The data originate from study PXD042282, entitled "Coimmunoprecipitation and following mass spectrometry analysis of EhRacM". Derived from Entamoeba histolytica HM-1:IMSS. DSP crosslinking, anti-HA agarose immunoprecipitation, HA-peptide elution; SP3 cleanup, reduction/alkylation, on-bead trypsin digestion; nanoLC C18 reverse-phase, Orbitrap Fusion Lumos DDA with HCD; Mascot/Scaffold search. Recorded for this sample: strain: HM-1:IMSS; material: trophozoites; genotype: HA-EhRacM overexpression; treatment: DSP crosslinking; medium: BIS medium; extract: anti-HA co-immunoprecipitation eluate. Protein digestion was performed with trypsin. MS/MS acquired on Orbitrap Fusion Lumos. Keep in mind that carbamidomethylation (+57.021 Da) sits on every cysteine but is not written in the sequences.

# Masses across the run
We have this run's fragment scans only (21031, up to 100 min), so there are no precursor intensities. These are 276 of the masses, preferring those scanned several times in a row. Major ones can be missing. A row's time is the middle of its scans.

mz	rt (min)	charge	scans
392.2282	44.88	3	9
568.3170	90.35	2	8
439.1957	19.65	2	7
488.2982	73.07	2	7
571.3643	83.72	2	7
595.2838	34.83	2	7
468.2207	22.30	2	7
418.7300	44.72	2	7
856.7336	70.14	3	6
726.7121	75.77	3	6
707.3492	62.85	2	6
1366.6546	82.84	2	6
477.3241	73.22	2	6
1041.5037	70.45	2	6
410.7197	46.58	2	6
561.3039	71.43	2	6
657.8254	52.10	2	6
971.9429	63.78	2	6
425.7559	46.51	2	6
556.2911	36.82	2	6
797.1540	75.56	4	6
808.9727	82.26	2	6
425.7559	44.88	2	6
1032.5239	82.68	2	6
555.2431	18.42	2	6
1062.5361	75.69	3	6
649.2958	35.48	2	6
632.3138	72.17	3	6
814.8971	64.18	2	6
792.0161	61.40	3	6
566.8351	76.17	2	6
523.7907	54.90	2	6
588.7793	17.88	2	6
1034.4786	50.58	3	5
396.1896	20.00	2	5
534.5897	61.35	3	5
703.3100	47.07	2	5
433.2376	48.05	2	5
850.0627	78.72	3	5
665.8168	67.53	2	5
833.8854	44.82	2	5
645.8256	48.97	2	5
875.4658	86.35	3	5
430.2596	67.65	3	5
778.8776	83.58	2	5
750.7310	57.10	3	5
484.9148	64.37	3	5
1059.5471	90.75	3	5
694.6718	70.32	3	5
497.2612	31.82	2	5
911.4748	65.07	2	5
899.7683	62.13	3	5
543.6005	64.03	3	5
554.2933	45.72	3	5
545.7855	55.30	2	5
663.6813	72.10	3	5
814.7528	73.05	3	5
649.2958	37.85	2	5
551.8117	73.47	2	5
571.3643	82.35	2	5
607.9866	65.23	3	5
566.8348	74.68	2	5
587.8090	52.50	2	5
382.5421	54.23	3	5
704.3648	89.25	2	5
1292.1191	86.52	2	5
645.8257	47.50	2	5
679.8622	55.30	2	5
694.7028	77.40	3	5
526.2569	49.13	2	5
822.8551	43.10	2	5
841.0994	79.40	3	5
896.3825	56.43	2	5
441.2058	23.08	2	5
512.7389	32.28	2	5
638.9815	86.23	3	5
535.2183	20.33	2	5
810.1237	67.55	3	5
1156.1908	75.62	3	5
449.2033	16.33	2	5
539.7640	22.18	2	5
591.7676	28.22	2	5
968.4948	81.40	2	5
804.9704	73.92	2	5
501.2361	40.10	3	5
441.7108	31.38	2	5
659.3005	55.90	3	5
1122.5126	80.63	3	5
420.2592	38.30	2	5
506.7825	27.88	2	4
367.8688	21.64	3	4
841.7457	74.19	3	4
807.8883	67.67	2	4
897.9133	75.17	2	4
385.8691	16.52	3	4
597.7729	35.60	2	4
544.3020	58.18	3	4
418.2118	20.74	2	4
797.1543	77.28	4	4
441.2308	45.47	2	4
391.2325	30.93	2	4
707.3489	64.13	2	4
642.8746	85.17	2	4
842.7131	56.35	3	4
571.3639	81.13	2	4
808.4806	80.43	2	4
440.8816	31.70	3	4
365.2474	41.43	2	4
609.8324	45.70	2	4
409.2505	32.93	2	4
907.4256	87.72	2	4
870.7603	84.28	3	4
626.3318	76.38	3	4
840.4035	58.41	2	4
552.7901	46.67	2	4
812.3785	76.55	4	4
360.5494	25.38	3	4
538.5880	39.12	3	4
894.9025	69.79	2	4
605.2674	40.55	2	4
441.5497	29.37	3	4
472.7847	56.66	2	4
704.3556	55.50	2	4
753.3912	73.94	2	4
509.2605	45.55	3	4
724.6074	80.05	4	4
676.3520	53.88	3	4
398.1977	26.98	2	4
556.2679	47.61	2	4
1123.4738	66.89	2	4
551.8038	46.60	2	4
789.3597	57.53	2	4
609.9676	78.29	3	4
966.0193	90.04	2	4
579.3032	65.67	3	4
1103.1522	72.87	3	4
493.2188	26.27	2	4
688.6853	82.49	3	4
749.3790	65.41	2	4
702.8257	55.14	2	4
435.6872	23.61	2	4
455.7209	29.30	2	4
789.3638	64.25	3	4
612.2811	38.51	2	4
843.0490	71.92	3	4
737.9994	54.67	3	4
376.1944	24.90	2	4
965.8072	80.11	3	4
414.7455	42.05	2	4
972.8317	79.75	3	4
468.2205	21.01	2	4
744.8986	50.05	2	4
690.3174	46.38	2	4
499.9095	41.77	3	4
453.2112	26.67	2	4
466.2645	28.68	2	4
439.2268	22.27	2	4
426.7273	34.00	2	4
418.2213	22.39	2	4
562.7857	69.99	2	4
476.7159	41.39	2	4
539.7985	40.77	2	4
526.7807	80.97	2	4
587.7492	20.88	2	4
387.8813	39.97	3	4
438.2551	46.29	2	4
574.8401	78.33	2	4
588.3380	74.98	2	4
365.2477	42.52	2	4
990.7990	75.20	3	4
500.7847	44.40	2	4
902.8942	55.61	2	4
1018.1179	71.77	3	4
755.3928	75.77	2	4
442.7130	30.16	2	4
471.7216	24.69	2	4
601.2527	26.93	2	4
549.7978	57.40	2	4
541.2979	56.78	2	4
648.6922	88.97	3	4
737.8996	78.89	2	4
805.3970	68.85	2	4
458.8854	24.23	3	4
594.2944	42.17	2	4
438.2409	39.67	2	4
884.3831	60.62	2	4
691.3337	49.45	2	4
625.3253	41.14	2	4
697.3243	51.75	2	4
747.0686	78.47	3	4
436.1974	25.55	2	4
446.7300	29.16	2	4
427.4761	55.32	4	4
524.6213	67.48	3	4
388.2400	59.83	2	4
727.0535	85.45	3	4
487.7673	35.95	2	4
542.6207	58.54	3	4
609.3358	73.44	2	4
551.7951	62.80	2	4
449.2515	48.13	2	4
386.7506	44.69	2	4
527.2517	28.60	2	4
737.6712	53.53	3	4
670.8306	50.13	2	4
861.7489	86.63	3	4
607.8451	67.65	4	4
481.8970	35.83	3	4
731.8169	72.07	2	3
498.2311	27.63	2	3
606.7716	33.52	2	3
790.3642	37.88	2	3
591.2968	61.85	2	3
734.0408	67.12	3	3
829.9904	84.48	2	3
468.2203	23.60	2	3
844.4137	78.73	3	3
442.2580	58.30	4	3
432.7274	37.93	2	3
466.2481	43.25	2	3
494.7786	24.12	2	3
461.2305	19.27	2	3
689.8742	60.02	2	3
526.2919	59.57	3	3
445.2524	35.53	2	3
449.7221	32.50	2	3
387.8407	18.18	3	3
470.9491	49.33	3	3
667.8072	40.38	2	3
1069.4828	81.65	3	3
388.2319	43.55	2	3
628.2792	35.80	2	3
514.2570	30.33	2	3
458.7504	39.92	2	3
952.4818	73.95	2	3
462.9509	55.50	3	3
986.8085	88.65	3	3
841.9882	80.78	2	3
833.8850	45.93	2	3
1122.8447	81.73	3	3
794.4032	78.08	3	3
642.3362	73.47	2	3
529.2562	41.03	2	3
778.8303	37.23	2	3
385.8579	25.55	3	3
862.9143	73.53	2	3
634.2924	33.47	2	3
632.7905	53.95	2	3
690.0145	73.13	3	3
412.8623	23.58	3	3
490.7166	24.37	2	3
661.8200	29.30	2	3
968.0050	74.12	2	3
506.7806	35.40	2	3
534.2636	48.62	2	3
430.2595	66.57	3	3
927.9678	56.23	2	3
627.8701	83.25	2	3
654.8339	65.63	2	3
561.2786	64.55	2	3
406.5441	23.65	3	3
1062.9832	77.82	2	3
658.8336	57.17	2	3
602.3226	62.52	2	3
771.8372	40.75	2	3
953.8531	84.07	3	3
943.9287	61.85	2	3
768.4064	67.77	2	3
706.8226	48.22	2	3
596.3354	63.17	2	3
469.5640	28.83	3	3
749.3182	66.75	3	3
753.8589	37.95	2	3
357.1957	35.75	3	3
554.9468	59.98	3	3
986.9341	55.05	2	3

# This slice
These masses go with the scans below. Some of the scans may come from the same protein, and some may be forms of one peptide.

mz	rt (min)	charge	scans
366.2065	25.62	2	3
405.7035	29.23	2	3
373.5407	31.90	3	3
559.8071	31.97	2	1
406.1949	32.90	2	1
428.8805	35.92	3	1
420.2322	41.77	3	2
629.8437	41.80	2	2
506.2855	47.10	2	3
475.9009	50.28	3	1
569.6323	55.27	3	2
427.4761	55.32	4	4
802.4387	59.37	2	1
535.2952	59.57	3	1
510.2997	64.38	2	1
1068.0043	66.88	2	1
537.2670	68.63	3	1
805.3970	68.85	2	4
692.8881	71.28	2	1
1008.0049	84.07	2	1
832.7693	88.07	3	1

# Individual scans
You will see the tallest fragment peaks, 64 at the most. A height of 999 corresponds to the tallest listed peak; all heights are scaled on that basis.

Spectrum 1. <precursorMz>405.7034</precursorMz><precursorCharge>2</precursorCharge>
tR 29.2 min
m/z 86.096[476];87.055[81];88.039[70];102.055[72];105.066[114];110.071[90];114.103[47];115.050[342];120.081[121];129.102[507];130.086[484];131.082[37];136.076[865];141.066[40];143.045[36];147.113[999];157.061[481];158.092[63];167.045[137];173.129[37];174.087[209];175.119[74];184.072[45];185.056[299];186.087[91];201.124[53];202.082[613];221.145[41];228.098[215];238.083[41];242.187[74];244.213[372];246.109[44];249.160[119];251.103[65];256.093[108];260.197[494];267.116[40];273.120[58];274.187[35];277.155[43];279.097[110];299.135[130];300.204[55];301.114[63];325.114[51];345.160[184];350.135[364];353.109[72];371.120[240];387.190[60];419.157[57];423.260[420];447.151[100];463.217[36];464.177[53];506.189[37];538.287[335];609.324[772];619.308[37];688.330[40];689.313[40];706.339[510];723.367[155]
Best hit: SNADYLK
Estimated confidence: 99%
Labelled peaks: 86.096 is imm(L/I), 87.055 is imm(N), 88.039 is imm(D), 129.102 is y1-H2O, 130.086 is y1-NH3, 136.076 is imm(Y), 147.113 is y1, 158.092 is int. NA-CO, 174.087 is a2, 184.072 is b2-H2O, 185.056 is b2-NH3, 186.087 is int. NA, 202.082 is b2, 242.187 is y2-H2O, 249.160 is int. YL-CO, 251.103 is int. DY-CO, 256.093 is b3-NH3, 260.197 is y2, 273.120 is b3, 277.155 is int. YL, 279.097 is int. DY, 301.114 is int. NAD, 350.135 is int. ADY, 371.120 is b4-NH3, 423.260 is y3, 463.217 is int. ADYL, 464.177 is int. NADY, 538.287 is y4, 609.324 is y5, 706.339 is y6-NH3, 723.367 is y6

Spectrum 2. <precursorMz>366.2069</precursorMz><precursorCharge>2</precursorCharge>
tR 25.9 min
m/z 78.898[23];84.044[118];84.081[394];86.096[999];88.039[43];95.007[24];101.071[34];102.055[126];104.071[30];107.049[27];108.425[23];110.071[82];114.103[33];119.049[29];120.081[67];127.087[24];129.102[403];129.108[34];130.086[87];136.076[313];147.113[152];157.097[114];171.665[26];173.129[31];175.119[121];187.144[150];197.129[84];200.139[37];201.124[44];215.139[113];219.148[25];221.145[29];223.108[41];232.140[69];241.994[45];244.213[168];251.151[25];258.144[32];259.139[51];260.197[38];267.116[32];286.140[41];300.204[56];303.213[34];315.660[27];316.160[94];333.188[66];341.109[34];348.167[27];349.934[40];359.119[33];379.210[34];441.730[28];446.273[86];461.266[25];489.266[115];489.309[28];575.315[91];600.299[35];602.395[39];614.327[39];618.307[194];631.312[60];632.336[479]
Best hit: VGELTGR
Estimated confidence: 99%
Labelled peaks: 84.044 is imm(E-H2O), 86.096 is imm(L/I), 102.055 is imm(E), 129.102 is a2, 157.097 is b2, 175.119 is y1, 187.144 is int. LT-CO, 197.129 is int. LT-H2O, 215.139 is int. LT, 232.140 is y2, 258.144 is a3, 286.140 is b3, 316.160 is y3-NH3, 333.188 is y3, 446.273 is y4, 575.315 is y5, 614.327 is y6-H2O, 632.336 is y6

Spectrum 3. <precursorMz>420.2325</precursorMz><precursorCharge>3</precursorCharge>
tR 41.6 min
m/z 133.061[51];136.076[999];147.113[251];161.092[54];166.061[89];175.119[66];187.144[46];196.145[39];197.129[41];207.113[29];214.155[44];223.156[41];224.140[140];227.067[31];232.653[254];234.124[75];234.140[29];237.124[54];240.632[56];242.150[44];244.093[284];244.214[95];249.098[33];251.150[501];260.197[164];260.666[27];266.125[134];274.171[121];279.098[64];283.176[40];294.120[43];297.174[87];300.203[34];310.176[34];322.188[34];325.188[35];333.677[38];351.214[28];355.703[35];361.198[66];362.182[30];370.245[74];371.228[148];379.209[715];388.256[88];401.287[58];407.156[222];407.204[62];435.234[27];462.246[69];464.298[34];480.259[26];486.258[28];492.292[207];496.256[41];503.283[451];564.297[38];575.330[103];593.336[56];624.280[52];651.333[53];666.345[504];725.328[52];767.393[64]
Best hit: IHQLTYDQIK
Estimated confidence: 99%
Labelled peaks: 136.076 is imm(Y), 147.113 is y1, 214.155 is int. QL-CO, 223.156 is a2, 242.150 is int. QL, 244.093 is int. DQ, 251.150 is b2, 260.197 is y2, 266.125 is int. HQ, 279.098 is int. YD, 297.174 is b5++, 333.677 is y5++, 351.214 is a3, 361.198 is b3-H2O, 362.182 is b3-NH3, 370.245 is y3-H2O, 371.228 is y3-NH3, 379.209 is b3, 388.256 is y3, 407.156 is int. YDQ, 464.298 is a4, 480.259 is int. HQLT, 486.258 is y4-NH3, 492.292 is b4, 496.256 is y8-NH3++, 503.283 is y4, 564.297 is y9-H2O++, 575.330 is b5-H2O, 593.336 is b5, 666.345 is y5, 767.393 is y6

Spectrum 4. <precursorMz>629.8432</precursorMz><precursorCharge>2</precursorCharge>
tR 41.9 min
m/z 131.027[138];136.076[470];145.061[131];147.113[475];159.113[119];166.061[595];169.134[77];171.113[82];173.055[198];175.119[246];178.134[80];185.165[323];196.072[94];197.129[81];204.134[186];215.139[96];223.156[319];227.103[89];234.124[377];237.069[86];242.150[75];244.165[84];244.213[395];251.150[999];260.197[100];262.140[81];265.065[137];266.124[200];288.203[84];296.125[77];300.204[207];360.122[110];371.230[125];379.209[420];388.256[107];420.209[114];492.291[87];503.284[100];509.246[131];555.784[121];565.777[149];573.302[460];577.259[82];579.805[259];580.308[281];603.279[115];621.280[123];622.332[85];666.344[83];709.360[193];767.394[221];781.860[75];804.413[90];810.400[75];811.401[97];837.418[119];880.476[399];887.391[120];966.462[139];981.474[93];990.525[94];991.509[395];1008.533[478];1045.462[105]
The same neutral mass as scan 3, in a different charge state and at about the same time. The peaks in common include that scan's b3, b4, y1, y2, y3, y4, y5 and y6.
Best hit: IHQLTYDQIK
Estimated confidence: 99%
Labelled peaks: 136.076 is imm(Y), 147.113 is y1, 197.129 is int. LT-H2O, 215.139 is int. LT, 223.156 is a2, 242.150 is int. QL, 251.150 is b2, 260.197 is y2, 266.124 is int. HQ, 371.230 is y3-NH3, 379.209 is b3, 388.256 is y3, 492.291 is b4, 503.284 is y4, 573.302 is y9++, 666.344 is y5, 767.394 is y6, 880.476 is y7, 981.474 is b8-H2O, 990.525 is y8-H2O, 991.509 is y8-NH3, 1008.533 is y8

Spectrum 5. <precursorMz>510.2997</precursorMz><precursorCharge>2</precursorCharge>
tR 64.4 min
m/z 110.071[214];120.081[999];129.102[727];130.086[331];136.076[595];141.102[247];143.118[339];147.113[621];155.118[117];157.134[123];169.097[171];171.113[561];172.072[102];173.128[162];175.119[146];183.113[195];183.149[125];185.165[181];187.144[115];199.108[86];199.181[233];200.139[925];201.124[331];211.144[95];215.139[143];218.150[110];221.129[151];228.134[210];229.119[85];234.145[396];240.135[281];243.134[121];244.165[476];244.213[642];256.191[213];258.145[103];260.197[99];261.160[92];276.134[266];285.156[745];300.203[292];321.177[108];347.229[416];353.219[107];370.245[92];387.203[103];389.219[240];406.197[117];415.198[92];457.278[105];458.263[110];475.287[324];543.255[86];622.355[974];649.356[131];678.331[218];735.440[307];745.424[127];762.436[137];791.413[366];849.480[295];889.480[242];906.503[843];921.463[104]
Best hit: LGNIFQLSK
Estimated confidence: 99%
Labelled peaks: 120.081 is imm(F), 129.102 is y1-H2O, 130.086 is y1-NH3, 143.118 is a2, 147.113 is y1, 171.113 is b2, 172.072 is int. GN, 173.128 is int. LS-CO, 183.113 is int. LS-H2O, 200.139 is int. NI-CO, 201.124 is int. LS, 228.134 is int. NI, 234.145 is y2, 261.160 is int. IF, 276.134 is int. FQ, 285.156 is b3, 347.229 is y3, 389.219 is int. IFQ, 457.278 is y4-H2O, 458.263 is y4-NH3, 475.287 is y4, 622.355 is y5, 735.440 is y6, 849.480 is y7, 889.480 is y8-NH3, 906.503 is y8

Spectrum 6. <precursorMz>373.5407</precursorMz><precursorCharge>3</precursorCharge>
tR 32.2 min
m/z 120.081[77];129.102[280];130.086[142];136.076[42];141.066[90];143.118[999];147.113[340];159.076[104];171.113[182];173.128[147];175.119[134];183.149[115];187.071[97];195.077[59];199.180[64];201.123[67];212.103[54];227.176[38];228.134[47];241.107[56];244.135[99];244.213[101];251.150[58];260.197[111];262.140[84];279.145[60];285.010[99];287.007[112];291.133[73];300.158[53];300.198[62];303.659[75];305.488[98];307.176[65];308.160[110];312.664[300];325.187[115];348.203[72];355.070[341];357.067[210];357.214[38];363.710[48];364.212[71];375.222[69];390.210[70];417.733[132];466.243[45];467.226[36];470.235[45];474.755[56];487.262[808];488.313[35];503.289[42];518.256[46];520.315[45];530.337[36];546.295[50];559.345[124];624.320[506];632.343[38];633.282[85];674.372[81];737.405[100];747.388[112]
Best hit: GLNPIHPSQR
Estimated confidence: 99%
Labelled peaks: 143.118 is a2, 171.113 is b2, 175.119 is y1, 212.103 is int. NP, 228.134 is int. LN, 244.135 is y4++, 251.150 is int. IH, 303.659 is y5-H2O++, 312.664 is y5++, 325.187 is int. LNP, 348.203 is int. PIH, 390.210 is y3, 417.733 is y7++, 466.243 is y8-NH3++, 470.235 is y4-NH3, 474.755 is y8++, 487.262 is y4, 624.320 is y5, 737.405 is y6

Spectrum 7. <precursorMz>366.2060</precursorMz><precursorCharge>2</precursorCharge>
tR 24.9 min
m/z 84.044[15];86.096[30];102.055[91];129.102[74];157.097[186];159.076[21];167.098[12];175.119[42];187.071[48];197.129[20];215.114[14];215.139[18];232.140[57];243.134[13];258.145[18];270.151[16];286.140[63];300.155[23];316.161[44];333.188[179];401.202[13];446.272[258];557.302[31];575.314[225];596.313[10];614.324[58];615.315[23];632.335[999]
The same precursor as scan 2. The peaks in common include that scan's b2, b3, y1, y2, y3, y4, y5 and y6.
Best hit: VGELTGR
Estimated confidence: 99%
Labelled peaks: 84.044 is imm(E-H2O), 86.096 is imm(L/I), 102.055 is imm(E), 129.102 is a2, 157.097 is b2, 159.076 is int. TG, 175.119 is y1, 187.071 is int. GE, 197.129 is int. LT-H2O, 215.114 is y2-NH3, 215.139 is int. LT, 232.140 is y2, 243.134 is int. EL, 258.145 is a3, 286.140 is b3, 300.155 is int. GEL, 316.161 is y3-NH3, 333.188 is y3, 401.202 is int. GELT, 446.272 is y4, 575.314 is y5, 614.324 is y6-H2O, 615.315 is y6-NH3, 632.335 is y6

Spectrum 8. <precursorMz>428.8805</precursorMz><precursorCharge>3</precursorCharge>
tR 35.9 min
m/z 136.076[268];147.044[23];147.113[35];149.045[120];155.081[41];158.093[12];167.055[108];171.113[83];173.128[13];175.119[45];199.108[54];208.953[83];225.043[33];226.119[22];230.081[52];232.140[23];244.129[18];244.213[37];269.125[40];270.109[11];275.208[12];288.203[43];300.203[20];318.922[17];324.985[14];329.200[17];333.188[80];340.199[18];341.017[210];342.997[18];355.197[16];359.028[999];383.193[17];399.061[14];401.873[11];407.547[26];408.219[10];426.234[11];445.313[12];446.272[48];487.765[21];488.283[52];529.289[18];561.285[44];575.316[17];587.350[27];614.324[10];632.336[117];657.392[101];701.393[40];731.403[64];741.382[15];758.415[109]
Compared with scan 2, this peptide measures about 553.22 Da heavier. The peaks in common include scan 2's y1, y2, y3, y4, y5 and y6.
Best hit: YM(ox)DKVGELTGR
Estimated confidence: 99%
Labelled peaks: 136.076 is imm(Y), 158.093 is y1-NH3, 175.119 is y1, 232.140 is y2, 333.188 is y3, 407.547 is p-CH4SO+++, 446.272 is y4, 487.765 is y9++, 529.289 is y10-CH4SO++, 561.285 is y10++, 575.316 is y5, 614.324 is y6-H2O, 632.336 is y6, 731.403 is y7

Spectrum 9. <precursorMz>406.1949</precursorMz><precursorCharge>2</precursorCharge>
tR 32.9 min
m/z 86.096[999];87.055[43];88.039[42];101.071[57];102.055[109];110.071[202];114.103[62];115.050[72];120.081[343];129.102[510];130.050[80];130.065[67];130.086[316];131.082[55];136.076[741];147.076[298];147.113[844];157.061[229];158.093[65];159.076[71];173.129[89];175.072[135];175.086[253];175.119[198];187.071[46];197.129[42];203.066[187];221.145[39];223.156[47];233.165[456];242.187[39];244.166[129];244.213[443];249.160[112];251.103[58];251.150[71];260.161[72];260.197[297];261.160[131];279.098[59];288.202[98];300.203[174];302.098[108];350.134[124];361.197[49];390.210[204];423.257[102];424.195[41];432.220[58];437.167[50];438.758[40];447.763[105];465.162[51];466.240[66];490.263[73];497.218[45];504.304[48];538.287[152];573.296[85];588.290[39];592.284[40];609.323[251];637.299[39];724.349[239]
Compared with scan 1, this peptide measures about 0.98 Da heavier. Recurring here: scan 1's y1, y2, y3, y4 and y5. Moved by the same mass: that scan's b2 to 203.066, y6 to 724.349.
Best hit: SN(deam)ADYLK
Estimated confidence: 99%
Labelled peaks: 86.096 is imm(L/I), 88.039 is imm(D), 129.102 is y1-H2O, 130.086 is y1-NH3, 136.076 is imm(Y), 147.113 is y1, 159.076 is int. N(deam)A-CO, 175.072 is a2, 187.071 is int. N(deam)A, 203.066 is b2, 242.187 is y2-H2O, 251.103 is int. DY-CO, 260.197 is y2, 279.098 is int. DY, 302.098 is int. N(deam)AD, 350.134 is int. ADY, 423.257 is y3, 465.162 is int. N(deam)ADY, 538.287 is y4, 609.323 is y5, 724.349 is y6

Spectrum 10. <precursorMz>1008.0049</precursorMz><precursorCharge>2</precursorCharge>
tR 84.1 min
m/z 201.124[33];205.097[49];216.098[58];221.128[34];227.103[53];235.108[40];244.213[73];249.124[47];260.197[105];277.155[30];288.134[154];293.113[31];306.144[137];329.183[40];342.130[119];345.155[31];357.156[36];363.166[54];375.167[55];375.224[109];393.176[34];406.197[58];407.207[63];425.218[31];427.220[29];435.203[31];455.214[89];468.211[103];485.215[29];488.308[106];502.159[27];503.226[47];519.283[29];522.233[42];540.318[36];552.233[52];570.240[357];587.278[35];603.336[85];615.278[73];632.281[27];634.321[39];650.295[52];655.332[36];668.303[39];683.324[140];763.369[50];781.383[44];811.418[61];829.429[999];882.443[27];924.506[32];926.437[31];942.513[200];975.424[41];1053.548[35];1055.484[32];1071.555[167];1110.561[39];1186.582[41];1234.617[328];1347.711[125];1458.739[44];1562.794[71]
Best hit: FGTFSQLYEIPEDIDIK
Estimated confidence: 99%
Labelled peaks: 205.097 is b2, 216.098 is int. SQ, 221.128 is int. TF-CO, 227.103 is int. PE, 235.108 is int. FS, 249.124 is int. TF, 260.197 is y2, 277.155 is int. LY, 288.134 is b3-H2O, 293.113 is int. YE, 306.144 is b3, 329.183 is int. SQL, 342.130 is int. PED, 345.155 is int. FSQ-H2O, 363.166 is int. FSQ, 375.224 is y3, 393.176 is int. GTFS, 406.197 is int. LYE, 435.203 is b4-H2O, 455.214 is int. IPED, 488.308 is y4, 519.283 is int. LYEI, 522.233 is b5-H2O, 570.240 is int. PEDID, 603.336 is y5, 650.295 is b6-H2O, 668.303 is b6, 683.324 is int. PEDIDI, 781.383 is b7, 811.418 is y7-H2O, 829.429 is y7, 924.506 is y8-H2O, 926.437 is b8-H2O, 942.513 is y8, 1053.548 is y9-H2O, 1055.484 is b9-H2O, 1071.555 is y9, 1186.582 is b10, 1234.617 is y10, 1347.711 is y11, 1458.739 is y12-NH3, 1562.794 is y13

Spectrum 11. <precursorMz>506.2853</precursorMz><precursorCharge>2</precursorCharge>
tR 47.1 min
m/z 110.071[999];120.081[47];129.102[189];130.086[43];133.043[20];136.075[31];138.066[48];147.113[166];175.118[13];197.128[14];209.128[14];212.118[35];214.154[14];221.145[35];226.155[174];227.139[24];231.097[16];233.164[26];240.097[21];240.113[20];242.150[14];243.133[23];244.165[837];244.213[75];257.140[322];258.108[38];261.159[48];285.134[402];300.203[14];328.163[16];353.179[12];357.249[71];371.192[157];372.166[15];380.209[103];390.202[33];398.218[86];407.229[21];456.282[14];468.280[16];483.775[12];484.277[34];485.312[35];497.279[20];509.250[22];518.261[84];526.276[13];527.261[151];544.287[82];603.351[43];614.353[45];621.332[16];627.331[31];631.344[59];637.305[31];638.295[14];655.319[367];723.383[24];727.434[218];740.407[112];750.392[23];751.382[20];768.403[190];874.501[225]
Best hit: HFLEQLPK
Estimated confidence: 99%
Labelled peaks: 110.071 is imm(H), 120.081 is imm(F), 129.102 is y1-H2O, 130.086 is y1-NH3, 147.113 is y1, 214.154 is int. QL-CO, 226.155 is y2-H2O, 227.139 is y2-NH3, 233.164 is int. FL-CO, 240.097 is int. EQ-H2O, 242.150 is int. QL, 243.133 is int. LE, 244.165 is y2, 257.140 is a2, 258.108 is int. EQ, 261.159 is int. FL, 285.134 is b2, 328.163 is b5++, 353.179 is int. LEQ-H2O, 357.249 is y3, 371.192 is int. LEQ, 380.209 is b3-H2O, 390.202 is int. FLE, 398.218 is b3, 468.280 is y4-NH3, 484.277 is int. LEQL, 485.312 is y4, 497.279 is p-H2O++, 509.250 is b4-H2O, 518.261 is int. FLEQ, 527.261 is b4, 614.353 is y5, 637.305 is b5-H2O, 638.295 is b5-NH3, 655.319 is b5, 727.434 is y6, 740.407 is a6, 750.392 is b6-H2O, 751.382 is b6-NH3, 768.403 is b6, 874.501 is y7

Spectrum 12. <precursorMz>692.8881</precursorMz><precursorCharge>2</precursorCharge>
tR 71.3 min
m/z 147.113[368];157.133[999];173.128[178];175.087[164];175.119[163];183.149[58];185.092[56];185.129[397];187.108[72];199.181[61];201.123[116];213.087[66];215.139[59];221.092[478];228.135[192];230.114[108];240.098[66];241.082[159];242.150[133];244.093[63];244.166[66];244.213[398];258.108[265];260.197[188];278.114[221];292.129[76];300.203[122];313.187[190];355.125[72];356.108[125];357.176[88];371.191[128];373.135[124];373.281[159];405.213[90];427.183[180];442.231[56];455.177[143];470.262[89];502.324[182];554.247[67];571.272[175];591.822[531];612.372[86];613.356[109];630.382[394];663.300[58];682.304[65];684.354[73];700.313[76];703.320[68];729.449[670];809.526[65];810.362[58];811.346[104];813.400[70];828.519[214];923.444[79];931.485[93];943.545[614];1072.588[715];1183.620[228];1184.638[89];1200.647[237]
Best hit: ALQEDVVQELIK
Estimated confidence: 99%
Labelled peaks: 147.113 is y1, 157.133 is a2, 185.129 is b2, 228.135 is int. VQ, 230.114 is int. QE-CO, 240.098 is int. QE-H2O, 242.150 is int. LQ, 258.108 is int. QE, 260.197 is y2, 313.187 is b3, 355.125 is int. QED-H2O, 357.176 is int. VQE, 371.191 is int. LQE, 373.135 is int. QED, 373.281 is y3, 442.231 is b4, 470.262 is int. VQEL, 502.324 is y4, 591.822 is y10-H2O++, 612.372 is y5-H2O, 613.356 is y5-NH3, 630.382 is y5, 729.449 is y6, 828.519 is y7, 943.545 is y8, 1072.588 is y9, 1183.620 is y10-NH3, 1200.647 is y10

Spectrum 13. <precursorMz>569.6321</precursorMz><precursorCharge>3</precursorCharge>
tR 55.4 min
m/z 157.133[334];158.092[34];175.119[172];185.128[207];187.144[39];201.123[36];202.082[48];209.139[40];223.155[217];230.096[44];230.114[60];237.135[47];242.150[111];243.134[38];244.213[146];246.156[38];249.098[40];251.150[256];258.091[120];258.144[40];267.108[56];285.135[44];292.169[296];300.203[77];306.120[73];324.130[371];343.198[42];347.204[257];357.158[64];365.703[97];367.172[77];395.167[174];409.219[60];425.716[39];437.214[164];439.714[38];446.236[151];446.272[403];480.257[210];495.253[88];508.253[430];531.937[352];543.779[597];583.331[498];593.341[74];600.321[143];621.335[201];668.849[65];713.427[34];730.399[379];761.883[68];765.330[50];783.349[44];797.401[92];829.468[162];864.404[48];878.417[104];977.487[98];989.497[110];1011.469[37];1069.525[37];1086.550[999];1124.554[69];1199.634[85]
Best hit: IAGEHLPCVFHVTAR
Estimated confidence: 99%
Labelled peaks: 157.133 is a2, 158.092 is y1-NH3, 175.119 is y1, 185.128 is b2, 201.123 is int. VT, 209.139 is int. HV-CO, 223.155 is int. HL-CO, 230.096 is int. PC-CO, 237.135 is int. HV, 242.150 is b3, 246.156 is y2, 249.098 is int. EH-H2O, 251.150 is int. HL, 258.091 is int. PC, 267.108 is int. EH, 285.135 is int. FH, 292.169 is y5++, 306.120 is int. GEH-H2O, 324.130 is int. GEH, 347.204 is y3, 357.158 is int. PCV, 365.703 is y6++, 395.167 is int. AGEH, 409.219 is int. HVTA, 437.214 is int. GEHL, 439.714 is b8++, 446.272 is y4, 480.257 is a5, 495.253 is y8++, 508.253 is b5, 531.937 is y14+++, 543.779 is y9++, 583.331 is y5, 593.341 is a6, 600.321 is y10++, 621.335 is b6, 668.849 is y11++, 730.399 is y6, 761.883 is y13++, 797.401 is y14++, 829.468 is y7, 878.417 is b8, 977.487 is b9, 989.497 is y8, 1069.525 is y9-NH3, 1086.550 is y9, 1124.554 is b10, 1199.634 is y10

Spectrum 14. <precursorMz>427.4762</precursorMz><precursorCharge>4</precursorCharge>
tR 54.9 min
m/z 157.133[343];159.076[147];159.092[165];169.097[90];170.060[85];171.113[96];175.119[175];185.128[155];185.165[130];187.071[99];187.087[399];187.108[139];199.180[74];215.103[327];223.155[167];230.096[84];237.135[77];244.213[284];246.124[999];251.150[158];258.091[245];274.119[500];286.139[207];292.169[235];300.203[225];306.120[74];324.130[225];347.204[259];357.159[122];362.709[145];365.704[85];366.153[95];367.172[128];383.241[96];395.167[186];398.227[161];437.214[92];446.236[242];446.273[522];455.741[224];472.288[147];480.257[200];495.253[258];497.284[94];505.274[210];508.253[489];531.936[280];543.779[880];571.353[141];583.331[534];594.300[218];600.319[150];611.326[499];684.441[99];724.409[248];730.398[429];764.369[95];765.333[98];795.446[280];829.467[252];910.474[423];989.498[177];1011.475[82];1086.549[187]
The same neutral mass as scan 13, at another charge and at about the same time. The peaks in common include that scan's y6++, y7, y8, y8++, y9, y9++, y10++ and y14+++.
Best hit: IAGEHLPCVFHVTAR
Estimated confidence: 99%
Labelled peaks: 157.133 is a2, 175.119 is y1, 185.128 is b2, 292.169 is y5++, 306.120 is int. GEH-H2O, 324.130 is int. GEH, 347.204 is y3, 357.159 is int. PCV, 365.704 is y6++, 395.167 is int. AGEH, 437.214 is int. GEHL, 446.236 is y11+++, 446.273 is y4, 480.257 is a5, 495.253 is y8++, 508.253 is b5, 531.936 is y14+++, 543.779 is y9++, 583.331 is y5, 600.319 is y10++, 730.398 is y6, 829.467 is y7, 989.498 is y8, 1086.549 is y9
Apparently also in the isolation window: SWVDAINNHVK [z=3] - 274.119 is b2, 383.241 is y3, 497.284 is y4, 611.326 is y5, 724.409 is y6, 795.446 is y7, 910.474 is y8

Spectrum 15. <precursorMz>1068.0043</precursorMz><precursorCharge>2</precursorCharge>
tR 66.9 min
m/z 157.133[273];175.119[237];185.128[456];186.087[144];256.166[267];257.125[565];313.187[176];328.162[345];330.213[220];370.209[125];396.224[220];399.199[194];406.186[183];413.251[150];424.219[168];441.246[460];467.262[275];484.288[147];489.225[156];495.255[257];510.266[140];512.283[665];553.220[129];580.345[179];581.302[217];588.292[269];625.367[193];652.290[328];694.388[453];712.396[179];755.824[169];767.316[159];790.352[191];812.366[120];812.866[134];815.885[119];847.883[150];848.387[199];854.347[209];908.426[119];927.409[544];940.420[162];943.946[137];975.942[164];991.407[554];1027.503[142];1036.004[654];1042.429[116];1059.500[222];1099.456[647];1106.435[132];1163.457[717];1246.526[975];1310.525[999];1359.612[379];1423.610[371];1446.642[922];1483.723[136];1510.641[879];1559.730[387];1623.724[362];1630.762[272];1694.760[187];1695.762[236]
Best hit: ALAGQALSIFGDHSDVM(ox)ACR
Estimated confidence: 99%
Labelled peaks: 157.133 is a2, 175.119 is y1, 185.128 is b2, 186.087 is int. GQ, 256.166 is b3, 257.125 is int. AGQ, 313.187 is b4, 328.162 is int. AGQA, 370.209 is int. LAGQ, 406.186 is y3, 413.251 is a5, 424.219 is b5-NH3, 441.246 is b5, 484.288 is a6, 489.225 is y4-CH4SO, 495.255 is b6-NH3, 512.283 is b6, 553.220 is y4, 588.292 is y5-CH4SO, 625.367 is b7, 652.290 is y5, 694.388 is b8-H2O, 712.396 is b8, 755.824 is y13++, 767.316 is y6, 790.352 is y7-CH4SO, 812.366 is y14++, 812.866 is y14++ iso1, 815.885 is y15-CH4SO++, 847.883 is y15++, 848.387 is y15++ iso1, 854.347 is y7, 908.426 is y17-CH4SO++, 927.409 is y8-CH4SO, 940.420 is y17++, 943.946 is y18-CH4SO++, 975.942 is y18++, 991.407 is y8, 1036.004 is p-CH4SO++, 1099.456 is y10-CH4SO, 1106.435 is y9, 1163.457 is y10, 1246.526 is y11-CH4SO, 1310.525 is y11, 1359.612 is y12-CH4SO, 1423.610 is y12, 1446.642 is y13-CH4SO, 1483.723 is b15, 1510.641 is y13, 1559.730 is y14-CH4SO, 1623.724 is y14, 1630.762 is y15-CH4SO, 1694.760 is y15, 1695.762 is y15 iso1

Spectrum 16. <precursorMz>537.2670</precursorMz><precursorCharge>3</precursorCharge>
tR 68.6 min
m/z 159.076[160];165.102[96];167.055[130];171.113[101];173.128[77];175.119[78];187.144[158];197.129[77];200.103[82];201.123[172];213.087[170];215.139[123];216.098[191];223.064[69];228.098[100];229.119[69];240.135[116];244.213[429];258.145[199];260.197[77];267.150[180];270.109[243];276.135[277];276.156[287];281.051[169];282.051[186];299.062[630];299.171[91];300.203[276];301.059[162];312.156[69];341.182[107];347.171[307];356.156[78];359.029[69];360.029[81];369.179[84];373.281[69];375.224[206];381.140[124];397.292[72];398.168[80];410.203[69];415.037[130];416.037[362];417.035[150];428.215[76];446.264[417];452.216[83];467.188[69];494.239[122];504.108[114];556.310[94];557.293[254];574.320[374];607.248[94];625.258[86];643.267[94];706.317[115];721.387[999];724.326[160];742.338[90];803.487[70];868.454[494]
Best hit: GTSQGPDVFFQAVEK
Estimated confidence: 99%
Labelled peaks: 159.076 is b2, 228.098 is b3-H2O, 258.145 is y2-H2O, 270.109 is int. GPD, 276.156 is y2, 299.171 is int. QAV, 312.156 is int. PDV, 347.171 is int. FQA, 356.156 is b4-H2O, 369.179 is int. GPDV, 375.224 is y3, 398.168 is int. QGPD, 428.215 is int. QAVE, 446.264 is y4, 494.239 is int. FFQA, 556.310 is y5-H2O, 557.293 is y5-NH3, 574.320 is y5, 625.258 is b7-H2O, 643.267 is b7, 721.387 is y6, 724.326 is b8-H2O, 742.338 is b8, 868.454 is y7

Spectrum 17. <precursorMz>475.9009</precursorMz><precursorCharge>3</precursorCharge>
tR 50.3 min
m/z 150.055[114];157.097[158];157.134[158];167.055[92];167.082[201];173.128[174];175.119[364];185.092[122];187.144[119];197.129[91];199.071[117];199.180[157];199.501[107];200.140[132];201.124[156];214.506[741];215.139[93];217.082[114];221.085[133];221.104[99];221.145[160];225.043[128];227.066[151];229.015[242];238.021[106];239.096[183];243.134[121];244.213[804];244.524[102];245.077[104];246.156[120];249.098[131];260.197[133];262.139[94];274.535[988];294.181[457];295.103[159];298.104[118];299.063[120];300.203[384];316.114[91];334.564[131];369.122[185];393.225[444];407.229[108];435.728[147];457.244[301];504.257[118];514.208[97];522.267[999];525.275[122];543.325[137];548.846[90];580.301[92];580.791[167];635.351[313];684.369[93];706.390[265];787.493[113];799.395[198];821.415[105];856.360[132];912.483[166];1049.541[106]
Best hit: TM(ox)QHLDNLYFK
Estimated confidence: 99%
Labelled peaks: 185.092 is b2-CH4SO, 294.181 is y2, 457.244 is y3, 514.208 is b4, 525.275 is y8++, 580.301 is y9-H2O++, 580.791 is y9-NH3++, 684.369 is y5, 799.395 is y6, 856.360 is b7, 912.483 is y7, 1049.541 is y8

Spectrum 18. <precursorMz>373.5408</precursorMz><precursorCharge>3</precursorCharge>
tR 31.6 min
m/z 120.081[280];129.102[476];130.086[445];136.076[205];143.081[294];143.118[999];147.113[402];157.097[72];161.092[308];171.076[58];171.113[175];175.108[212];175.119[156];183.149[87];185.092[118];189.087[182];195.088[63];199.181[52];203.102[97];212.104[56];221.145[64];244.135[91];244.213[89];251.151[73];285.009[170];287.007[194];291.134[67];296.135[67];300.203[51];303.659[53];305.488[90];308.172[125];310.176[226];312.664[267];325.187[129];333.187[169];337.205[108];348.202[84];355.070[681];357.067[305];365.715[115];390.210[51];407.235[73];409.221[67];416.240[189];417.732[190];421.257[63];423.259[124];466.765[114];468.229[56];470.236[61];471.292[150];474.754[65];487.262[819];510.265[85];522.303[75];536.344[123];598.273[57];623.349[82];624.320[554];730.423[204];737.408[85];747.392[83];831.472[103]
The same precursor as scan 6. The peaks in common include scan 6's y3, y4, y4++, y5, y5++, y6, y7++ and y8++.
Best hit: GLNPIHPSQR
Estimated confidence: 99%
Labelled peaks: 143.118 is a2, 171.113 is b2, 175.119 is y1, 244.135 is y4++, 303.659 is y5-H2O++, 312.664 is y5++, 325.187 is int. LNP, 348.202 is int. PIH, 390.210 is y3, 409.221 is y7-NH3++, 417.732 is y7++, 470.236 is y4-NH3, 474.754 is y8++, 487.262 is y4, 624.320 is y5, 737.408 is y6
Apparently also in the isolation window: STTTGHLIYK [z=3] - 147.113 is y1, 189.087 is b2, 310.176 is y2, 423.259 is y3, 536.344 is y4, 730.423 is y6, 831.472 is y7

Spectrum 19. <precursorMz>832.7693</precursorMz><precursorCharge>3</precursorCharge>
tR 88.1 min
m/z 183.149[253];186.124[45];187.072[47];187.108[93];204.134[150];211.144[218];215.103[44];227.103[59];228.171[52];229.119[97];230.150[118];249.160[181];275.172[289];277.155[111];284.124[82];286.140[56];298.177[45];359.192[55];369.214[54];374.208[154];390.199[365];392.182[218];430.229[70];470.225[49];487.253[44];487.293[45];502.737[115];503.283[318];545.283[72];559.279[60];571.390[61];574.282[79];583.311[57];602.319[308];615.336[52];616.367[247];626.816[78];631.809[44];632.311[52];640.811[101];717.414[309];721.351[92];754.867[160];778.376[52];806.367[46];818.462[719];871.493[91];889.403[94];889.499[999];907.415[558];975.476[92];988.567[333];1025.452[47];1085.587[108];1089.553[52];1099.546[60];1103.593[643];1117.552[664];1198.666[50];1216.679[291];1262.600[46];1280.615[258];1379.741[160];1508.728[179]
Best hit: TKEAGSFGEPLYLDVATTLLDAGK
Estimated confidence: 99%
Labelled peaks: 183.149 is int. PL-CO, 186.124 is y2-H2O, 187.072 is int. GE, 187.108 is y2-NH3, 204.134 is y2, 211.144 is int. PL, 215.103 is int. DV, 227.103 is int. EP, 229.119 is int. LD, 230.150 is b2, 249.160 is int. LY-CO, 275.172 is y3, 277.155 is int. LY, 284.124 is int. GEP, 286.140 is int. DVA, 359.192 is b3, 374.208 is int. PLY, 390.199 is y4, 392.182 is int. YLD, 430.229 is b4, 470.225 is b5-NH3, 487.253 is b5, 487.293 is int. PLYL, 502.737 is b10++, 503.283 is y5, 559.279 is b11++, 574.282 is b6, 602.319 is int. PLYLD, 616.367 is y6, 631.809 is b12-H2O++, 632.311 is b12-H2O++ iso1, 640.811 is b12++, 717.414 is y7, 721.351 is b7, 754.867 is b14++, 778.376 is b8, 818.462 is y8, 871.493 is y9-H2O, 889.403 is b9-H2O, 889.499 is y9, 907.415 is b9, 988.567 is y10, 1085.587 is y11-H2O, 1089.553 is a11, 1099.546 is b11-H2O, 1103.593 is y11, 1117.552 is b11, 1198.666 is y12-H2O, 1216.679 is y12, 1262.600 is b12-H2O, 1280.615 is b12, 1379.741 is y13, 1508.728 is b14

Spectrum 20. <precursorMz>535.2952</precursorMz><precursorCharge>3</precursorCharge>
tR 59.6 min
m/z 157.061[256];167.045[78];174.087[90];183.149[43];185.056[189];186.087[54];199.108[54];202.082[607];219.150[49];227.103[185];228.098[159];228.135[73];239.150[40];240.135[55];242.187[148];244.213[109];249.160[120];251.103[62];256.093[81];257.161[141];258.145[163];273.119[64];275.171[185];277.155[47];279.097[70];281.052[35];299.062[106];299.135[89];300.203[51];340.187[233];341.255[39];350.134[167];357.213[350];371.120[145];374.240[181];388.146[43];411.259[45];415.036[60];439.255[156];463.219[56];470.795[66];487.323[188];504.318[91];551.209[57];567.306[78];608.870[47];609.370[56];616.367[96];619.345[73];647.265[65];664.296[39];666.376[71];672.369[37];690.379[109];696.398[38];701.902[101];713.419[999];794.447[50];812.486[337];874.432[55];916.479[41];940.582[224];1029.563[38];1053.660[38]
Against scan 1, the neutral mass is about 793.47 Da heavier. The peaks in common include that scan's b2 and b3. Moved by the same mass: scan 1's y1 to 940.582 (y8 here), y2 to 1053.660 (y9 here).
Best hit: SNADYLKVPEIVQK
Estimated confidence: 99%
Labelled peaks: 174.087 is a2, 185.056 is b2-NH3, 186.087 is int. NA, 199.108 is int. PE-CO, 202.082 is b2, 227.103 is int. PE, 228.135 is int. VQ, 242.187 is int. LK, 249.160 is int. YL-CO, 251.103 is int. DY-CO, 256.093 is b3-NH3, 257.161 is y2-H2O, 258.145 is y2-NH3, 273.119 is b3, 275.171 is y2, 277.155 is int. YL, 279.097 is int. DY, 340.187 is int. PEI, 341.255 is int. LKV, 350.134 is int. ADY, 357.213 is y6++, 371.120 is b4-NH3, 374.240 is y3, 388.146 is b4, 439.255 is int. VPEI, 463.219 is int. ADYL, 470.795 is y8++, 487.323 is y4, 504.318 is int. YLKV, 551.209 is b5, 608.870 is y10++, 609.370 is y10++ iso1, 616.367 is y5, 647.265 is b6-NH3, 664.296 is b6, 666.376 is y11++, 696.398 is y6-NH3, 701.902 is y12++, 713.419 is y6, 812.486 is y7, 874.432 is b8-NH3, 940.582 is y8, 1053.660 is y9

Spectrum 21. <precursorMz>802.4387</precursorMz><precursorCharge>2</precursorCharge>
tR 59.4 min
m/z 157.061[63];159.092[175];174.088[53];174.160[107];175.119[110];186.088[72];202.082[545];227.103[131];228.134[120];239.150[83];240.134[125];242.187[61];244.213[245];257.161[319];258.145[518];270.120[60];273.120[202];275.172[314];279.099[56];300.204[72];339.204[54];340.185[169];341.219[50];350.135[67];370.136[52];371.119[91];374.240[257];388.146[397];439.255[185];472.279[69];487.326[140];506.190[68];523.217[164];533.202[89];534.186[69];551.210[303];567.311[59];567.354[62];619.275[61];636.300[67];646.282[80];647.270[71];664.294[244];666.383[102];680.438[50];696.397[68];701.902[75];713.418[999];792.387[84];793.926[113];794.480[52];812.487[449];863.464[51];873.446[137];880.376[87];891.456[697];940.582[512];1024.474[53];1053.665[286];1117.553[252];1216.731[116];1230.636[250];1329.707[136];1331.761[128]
Same neutral mass as scan 20, at another charge and at about the same time. Shared peaks include scan 20's y3, y4, y6, y7, y8, y9, y11++ and y12++.
Best hit: SNADYLKVPEIVQK
Estimated confidence: 99%
Labelled peaks: 174.088 is a2, 186.088 is int. NA, 202.082 is b2, 227.103 is int. PE, 228.134 is int. VQ, 242.187 is int. LK, 257.161 is y2-H2O, 258.145 is y2-NH3, 273.120 is b3, 275.172 is y2, 279.099 is int. DY, 340.185 is int. PEI, 341.219 is int. IVQ, 350.135 is int. ADY, 370.136 is b4-H2O, 371.119 is b4-NH3, 374.240 is y3, 388.146 is b4, 439.255 is int. VPEI, 487.326 is y4, 523.217 is a5, 533.202 is b5-H2O, 534.186 is b5-NH3, 551.210 is b5, 567.311 is int. PEIVQ, 636.300 is a6, 646.282 is b6-H2O, 647.270 is b6-NH3, 664.294 is b6, 666.383 is y11++, 696.397 is y6-NH3, 701.902 is y12++, 713.418 is y6, 792.387 is b7, 793.926 is p-NH3++, 794.480 is y7-H2O, 812.487 is y7, 863.464 is a8, 873.446 is b8-H2O, 891.456 is b8, 940.582 is y8, 1053.665 is y9, 1117.553 is b10, 1216.731 is y10, 1230.636 is b11, 1329.707 is b12, 1331.761 is y11

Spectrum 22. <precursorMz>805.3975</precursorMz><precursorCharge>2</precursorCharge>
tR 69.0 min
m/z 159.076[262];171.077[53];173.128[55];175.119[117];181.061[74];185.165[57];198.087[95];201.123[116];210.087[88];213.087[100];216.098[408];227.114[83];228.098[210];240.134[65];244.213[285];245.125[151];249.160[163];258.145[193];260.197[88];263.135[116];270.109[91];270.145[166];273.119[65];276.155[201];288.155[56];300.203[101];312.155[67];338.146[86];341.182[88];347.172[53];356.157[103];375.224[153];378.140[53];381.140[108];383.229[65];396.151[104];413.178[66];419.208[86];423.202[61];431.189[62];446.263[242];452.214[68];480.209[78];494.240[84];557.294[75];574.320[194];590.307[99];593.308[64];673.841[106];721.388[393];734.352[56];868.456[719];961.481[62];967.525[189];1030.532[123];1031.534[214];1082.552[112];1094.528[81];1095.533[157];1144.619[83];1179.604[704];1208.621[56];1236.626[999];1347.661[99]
Same neutral mass as scan 16, at another charge and at about the same time. Recurring here: scan 16's b2, y2, y3, y4, y5, y6 and y7.
Best hit: GTSQGPDVFFQAVEK
Estimated confidence: 99%
Labelled peaks: 159.076 is b2, 198.087 is int. SQ-H2O, 213.087 is int. PD, 216.098 is int. SQ, 228.098 is b3-H2O, 258.145 is y2-H2O, 270.109 is int. GPD, 273.119 is int. SQG, 276.155 is y2, 312.155 is int. PDV, 347.172 is int. FQA, 356.157 is b4-H2O, 375.224 is y3, 413.178 is b5-H2O, 423.202 is int. FFQ, 431.189 is b5, 446.263 is y4, 494.240 is int. FFQA, 557.294 is y5-NH3, 574.320 is y5, 590.307 is y10++, 673.841 is y12-H2O++, 721.388 is y6, 734.352 is int. PDVFFQ, 868.456 is y7, 967.525 is y8, 1082.552 is y9, 1179.604 is y10, 1236.626 is y11, 1347.661 is y12-NH3

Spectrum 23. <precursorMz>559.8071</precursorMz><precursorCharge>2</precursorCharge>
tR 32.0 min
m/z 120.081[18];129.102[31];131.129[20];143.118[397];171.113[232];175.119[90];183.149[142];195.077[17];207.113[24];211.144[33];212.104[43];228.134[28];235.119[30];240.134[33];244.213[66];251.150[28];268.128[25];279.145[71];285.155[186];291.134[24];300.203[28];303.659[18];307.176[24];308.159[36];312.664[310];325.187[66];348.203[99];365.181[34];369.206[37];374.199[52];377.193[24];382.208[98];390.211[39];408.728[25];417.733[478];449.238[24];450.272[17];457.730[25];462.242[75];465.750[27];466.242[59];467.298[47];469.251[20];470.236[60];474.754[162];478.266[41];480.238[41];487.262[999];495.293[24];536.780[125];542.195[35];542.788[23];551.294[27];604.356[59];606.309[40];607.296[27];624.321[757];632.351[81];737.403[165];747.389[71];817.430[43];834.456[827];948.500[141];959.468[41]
The same neutral mass as scan 6, in a different charge state and at about the same time. The peaks in common include that scan's y1, y3, y4, y5, y5++, y6, y7++ and y8++.
Best hit: GLNPIHPSQR
Estimated confidence: 99%
Labelled peaks: 143.118 is a2, 171.113 is b2, 175.119 is y1, 183.149 is int. PI-CO, 211.144 is int. PI, 212.104 is int. NP, 228.134 is int. LN, 235.119 is int. HP, 251.150 is int. IH, 268.128 is b3-NH3, 285.155 is b3, 303.659 is y5-H2O++, 312.664 is y5++, 325.187 is int. LNP, 348.203 is int. PIH, 365.181 is b4-NH3, 369.206 is y6++, 382.208 is b4, 390.211 is y3, 417.733 is y7++, 465.750 is y8-H2O++, 466.242 is y8-NH3++, 467.298 is a5, 469.251 is y4-H2O, 470.236 is y4-NH3, 474.754 is y8++, 478.266 is b5-NH3, 487.262 is y4, 495.293 is b5, 551.294 is p-NH3++, 604.356 is a6, 606.309 is y5-H2O, 607.296 is y5-NH3, 624.321 is y5, 632.351 is b6, 737.403 is y6, 817.430 is y7-NH3, 834.456 is y7, 948.500 is y8

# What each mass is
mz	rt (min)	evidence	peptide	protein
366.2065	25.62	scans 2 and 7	VGELTGR	pyruvate dehydrogenase (NADP(+)) (C4LTX6)
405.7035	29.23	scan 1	SNADYLK	pyruvate dehydrogenase (NADP(+)) (C4LTX6)
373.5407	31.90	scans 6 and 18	GLNPIHPSQR	pyruvate dehydrogenase (NADP(+)) (C4LTX6)
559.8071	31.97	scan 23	GLNPIHPSQR	pyruvate dehydrogenase (NADP(+)) (C4LTX6)
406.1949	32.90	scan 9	SN(deam)ADYLK	pyruvate dehydrogenase (NADP(+)) (C4LTX6)
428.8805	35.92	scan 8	YM(ox)DKVGELTGR	pyruvate dehydrogenase (NADP(+)) (C4LTX6)
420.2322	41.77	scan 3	IHQLTYDQIK	pyruvate dehydrogenase (NADP(+)) (C4LTX6)
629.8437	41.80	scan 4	IHQLTYDQIK	pyruvate dehydrogenase (NADP(+)) (C4LTX6)
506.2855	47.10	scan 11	HFLEQLPK	pyruvate dehydrogenase (NADP(+)) (C4LTX6)
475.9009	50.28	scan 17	TM(ox)QHLDNLYFK	EF-hand calcium-binding domain containing protein (C4MAN5)
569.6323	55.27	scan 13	IAGEHLPCVFHVTAR	pyruvate dehydrogenase (NADP(+)) (C4LTX6)
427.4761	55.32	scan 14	IAGEHLPCVFHVTAR	pyruvate dehydrogenase (NADP(+)) (C4LTX6)
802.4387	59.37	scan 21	SNADYLKVPEIVQK	pyruvate dehydrogenase (NADP(+)) (C4LTX6)
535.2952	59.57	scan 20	SNADYLKVPEIVQK	pyruvate dehydrogenase (NADP(+)) (C4LTX6)
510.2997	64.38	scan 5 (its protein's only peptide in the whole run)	LGNIFQLSK	Helicase, putative (C4M3C6) (rests on one peptide)
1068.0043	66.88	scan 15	ALAGQALSIFGDHSDVM(ox)ACR	pyruvate dehydrogenase (NADP(+)) (C4LTX6)
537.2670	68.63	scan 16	GTSQGPDVFFQAVEK	pyruvate dehydrogenase (NADP(+)) (C4LTX6)
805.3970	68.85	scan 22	GTSQGPDVFFQAVEK	pyruvate dehydrogenase (NADP(+)) (C4LTX6)
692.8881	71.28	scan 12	ALQEDVVQELIK	EF-hand calcium-binding domain containing protein (C4MAN5)
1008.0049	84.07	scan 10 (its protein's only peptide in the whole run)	FGTFSQLYEIPEDIDIK	Glutamic acid-rich protein, putative (B1N3J8) (rests on one peptide)
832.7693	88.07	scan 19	TKEAGSFGEPLYLDVATTLLDAGK	pyruvate dehydrogenase (NADP(+)) (C4LTX6)

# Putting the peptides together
- Scans 1, 2, 3, 4, 6, 7, 8, 9, 11, 13, 14, 15, 16, 18, 19, 20, 21, 22 and 23: 11 peptides of pyruvate dehydrogenase (NADP(+)) (EHI_051060, C4LTX6). These scans cover residues 96-130, 179-188, 203-252, 308-315 and 326-349 of its 1162 residues.
- Scans 12 and 17: 2 peptides of EF-hand calcium-binding domain containing protein (EHI_016120, C4MAN5). These scans cover residues 67-77 and 184-195 of its 658 residues.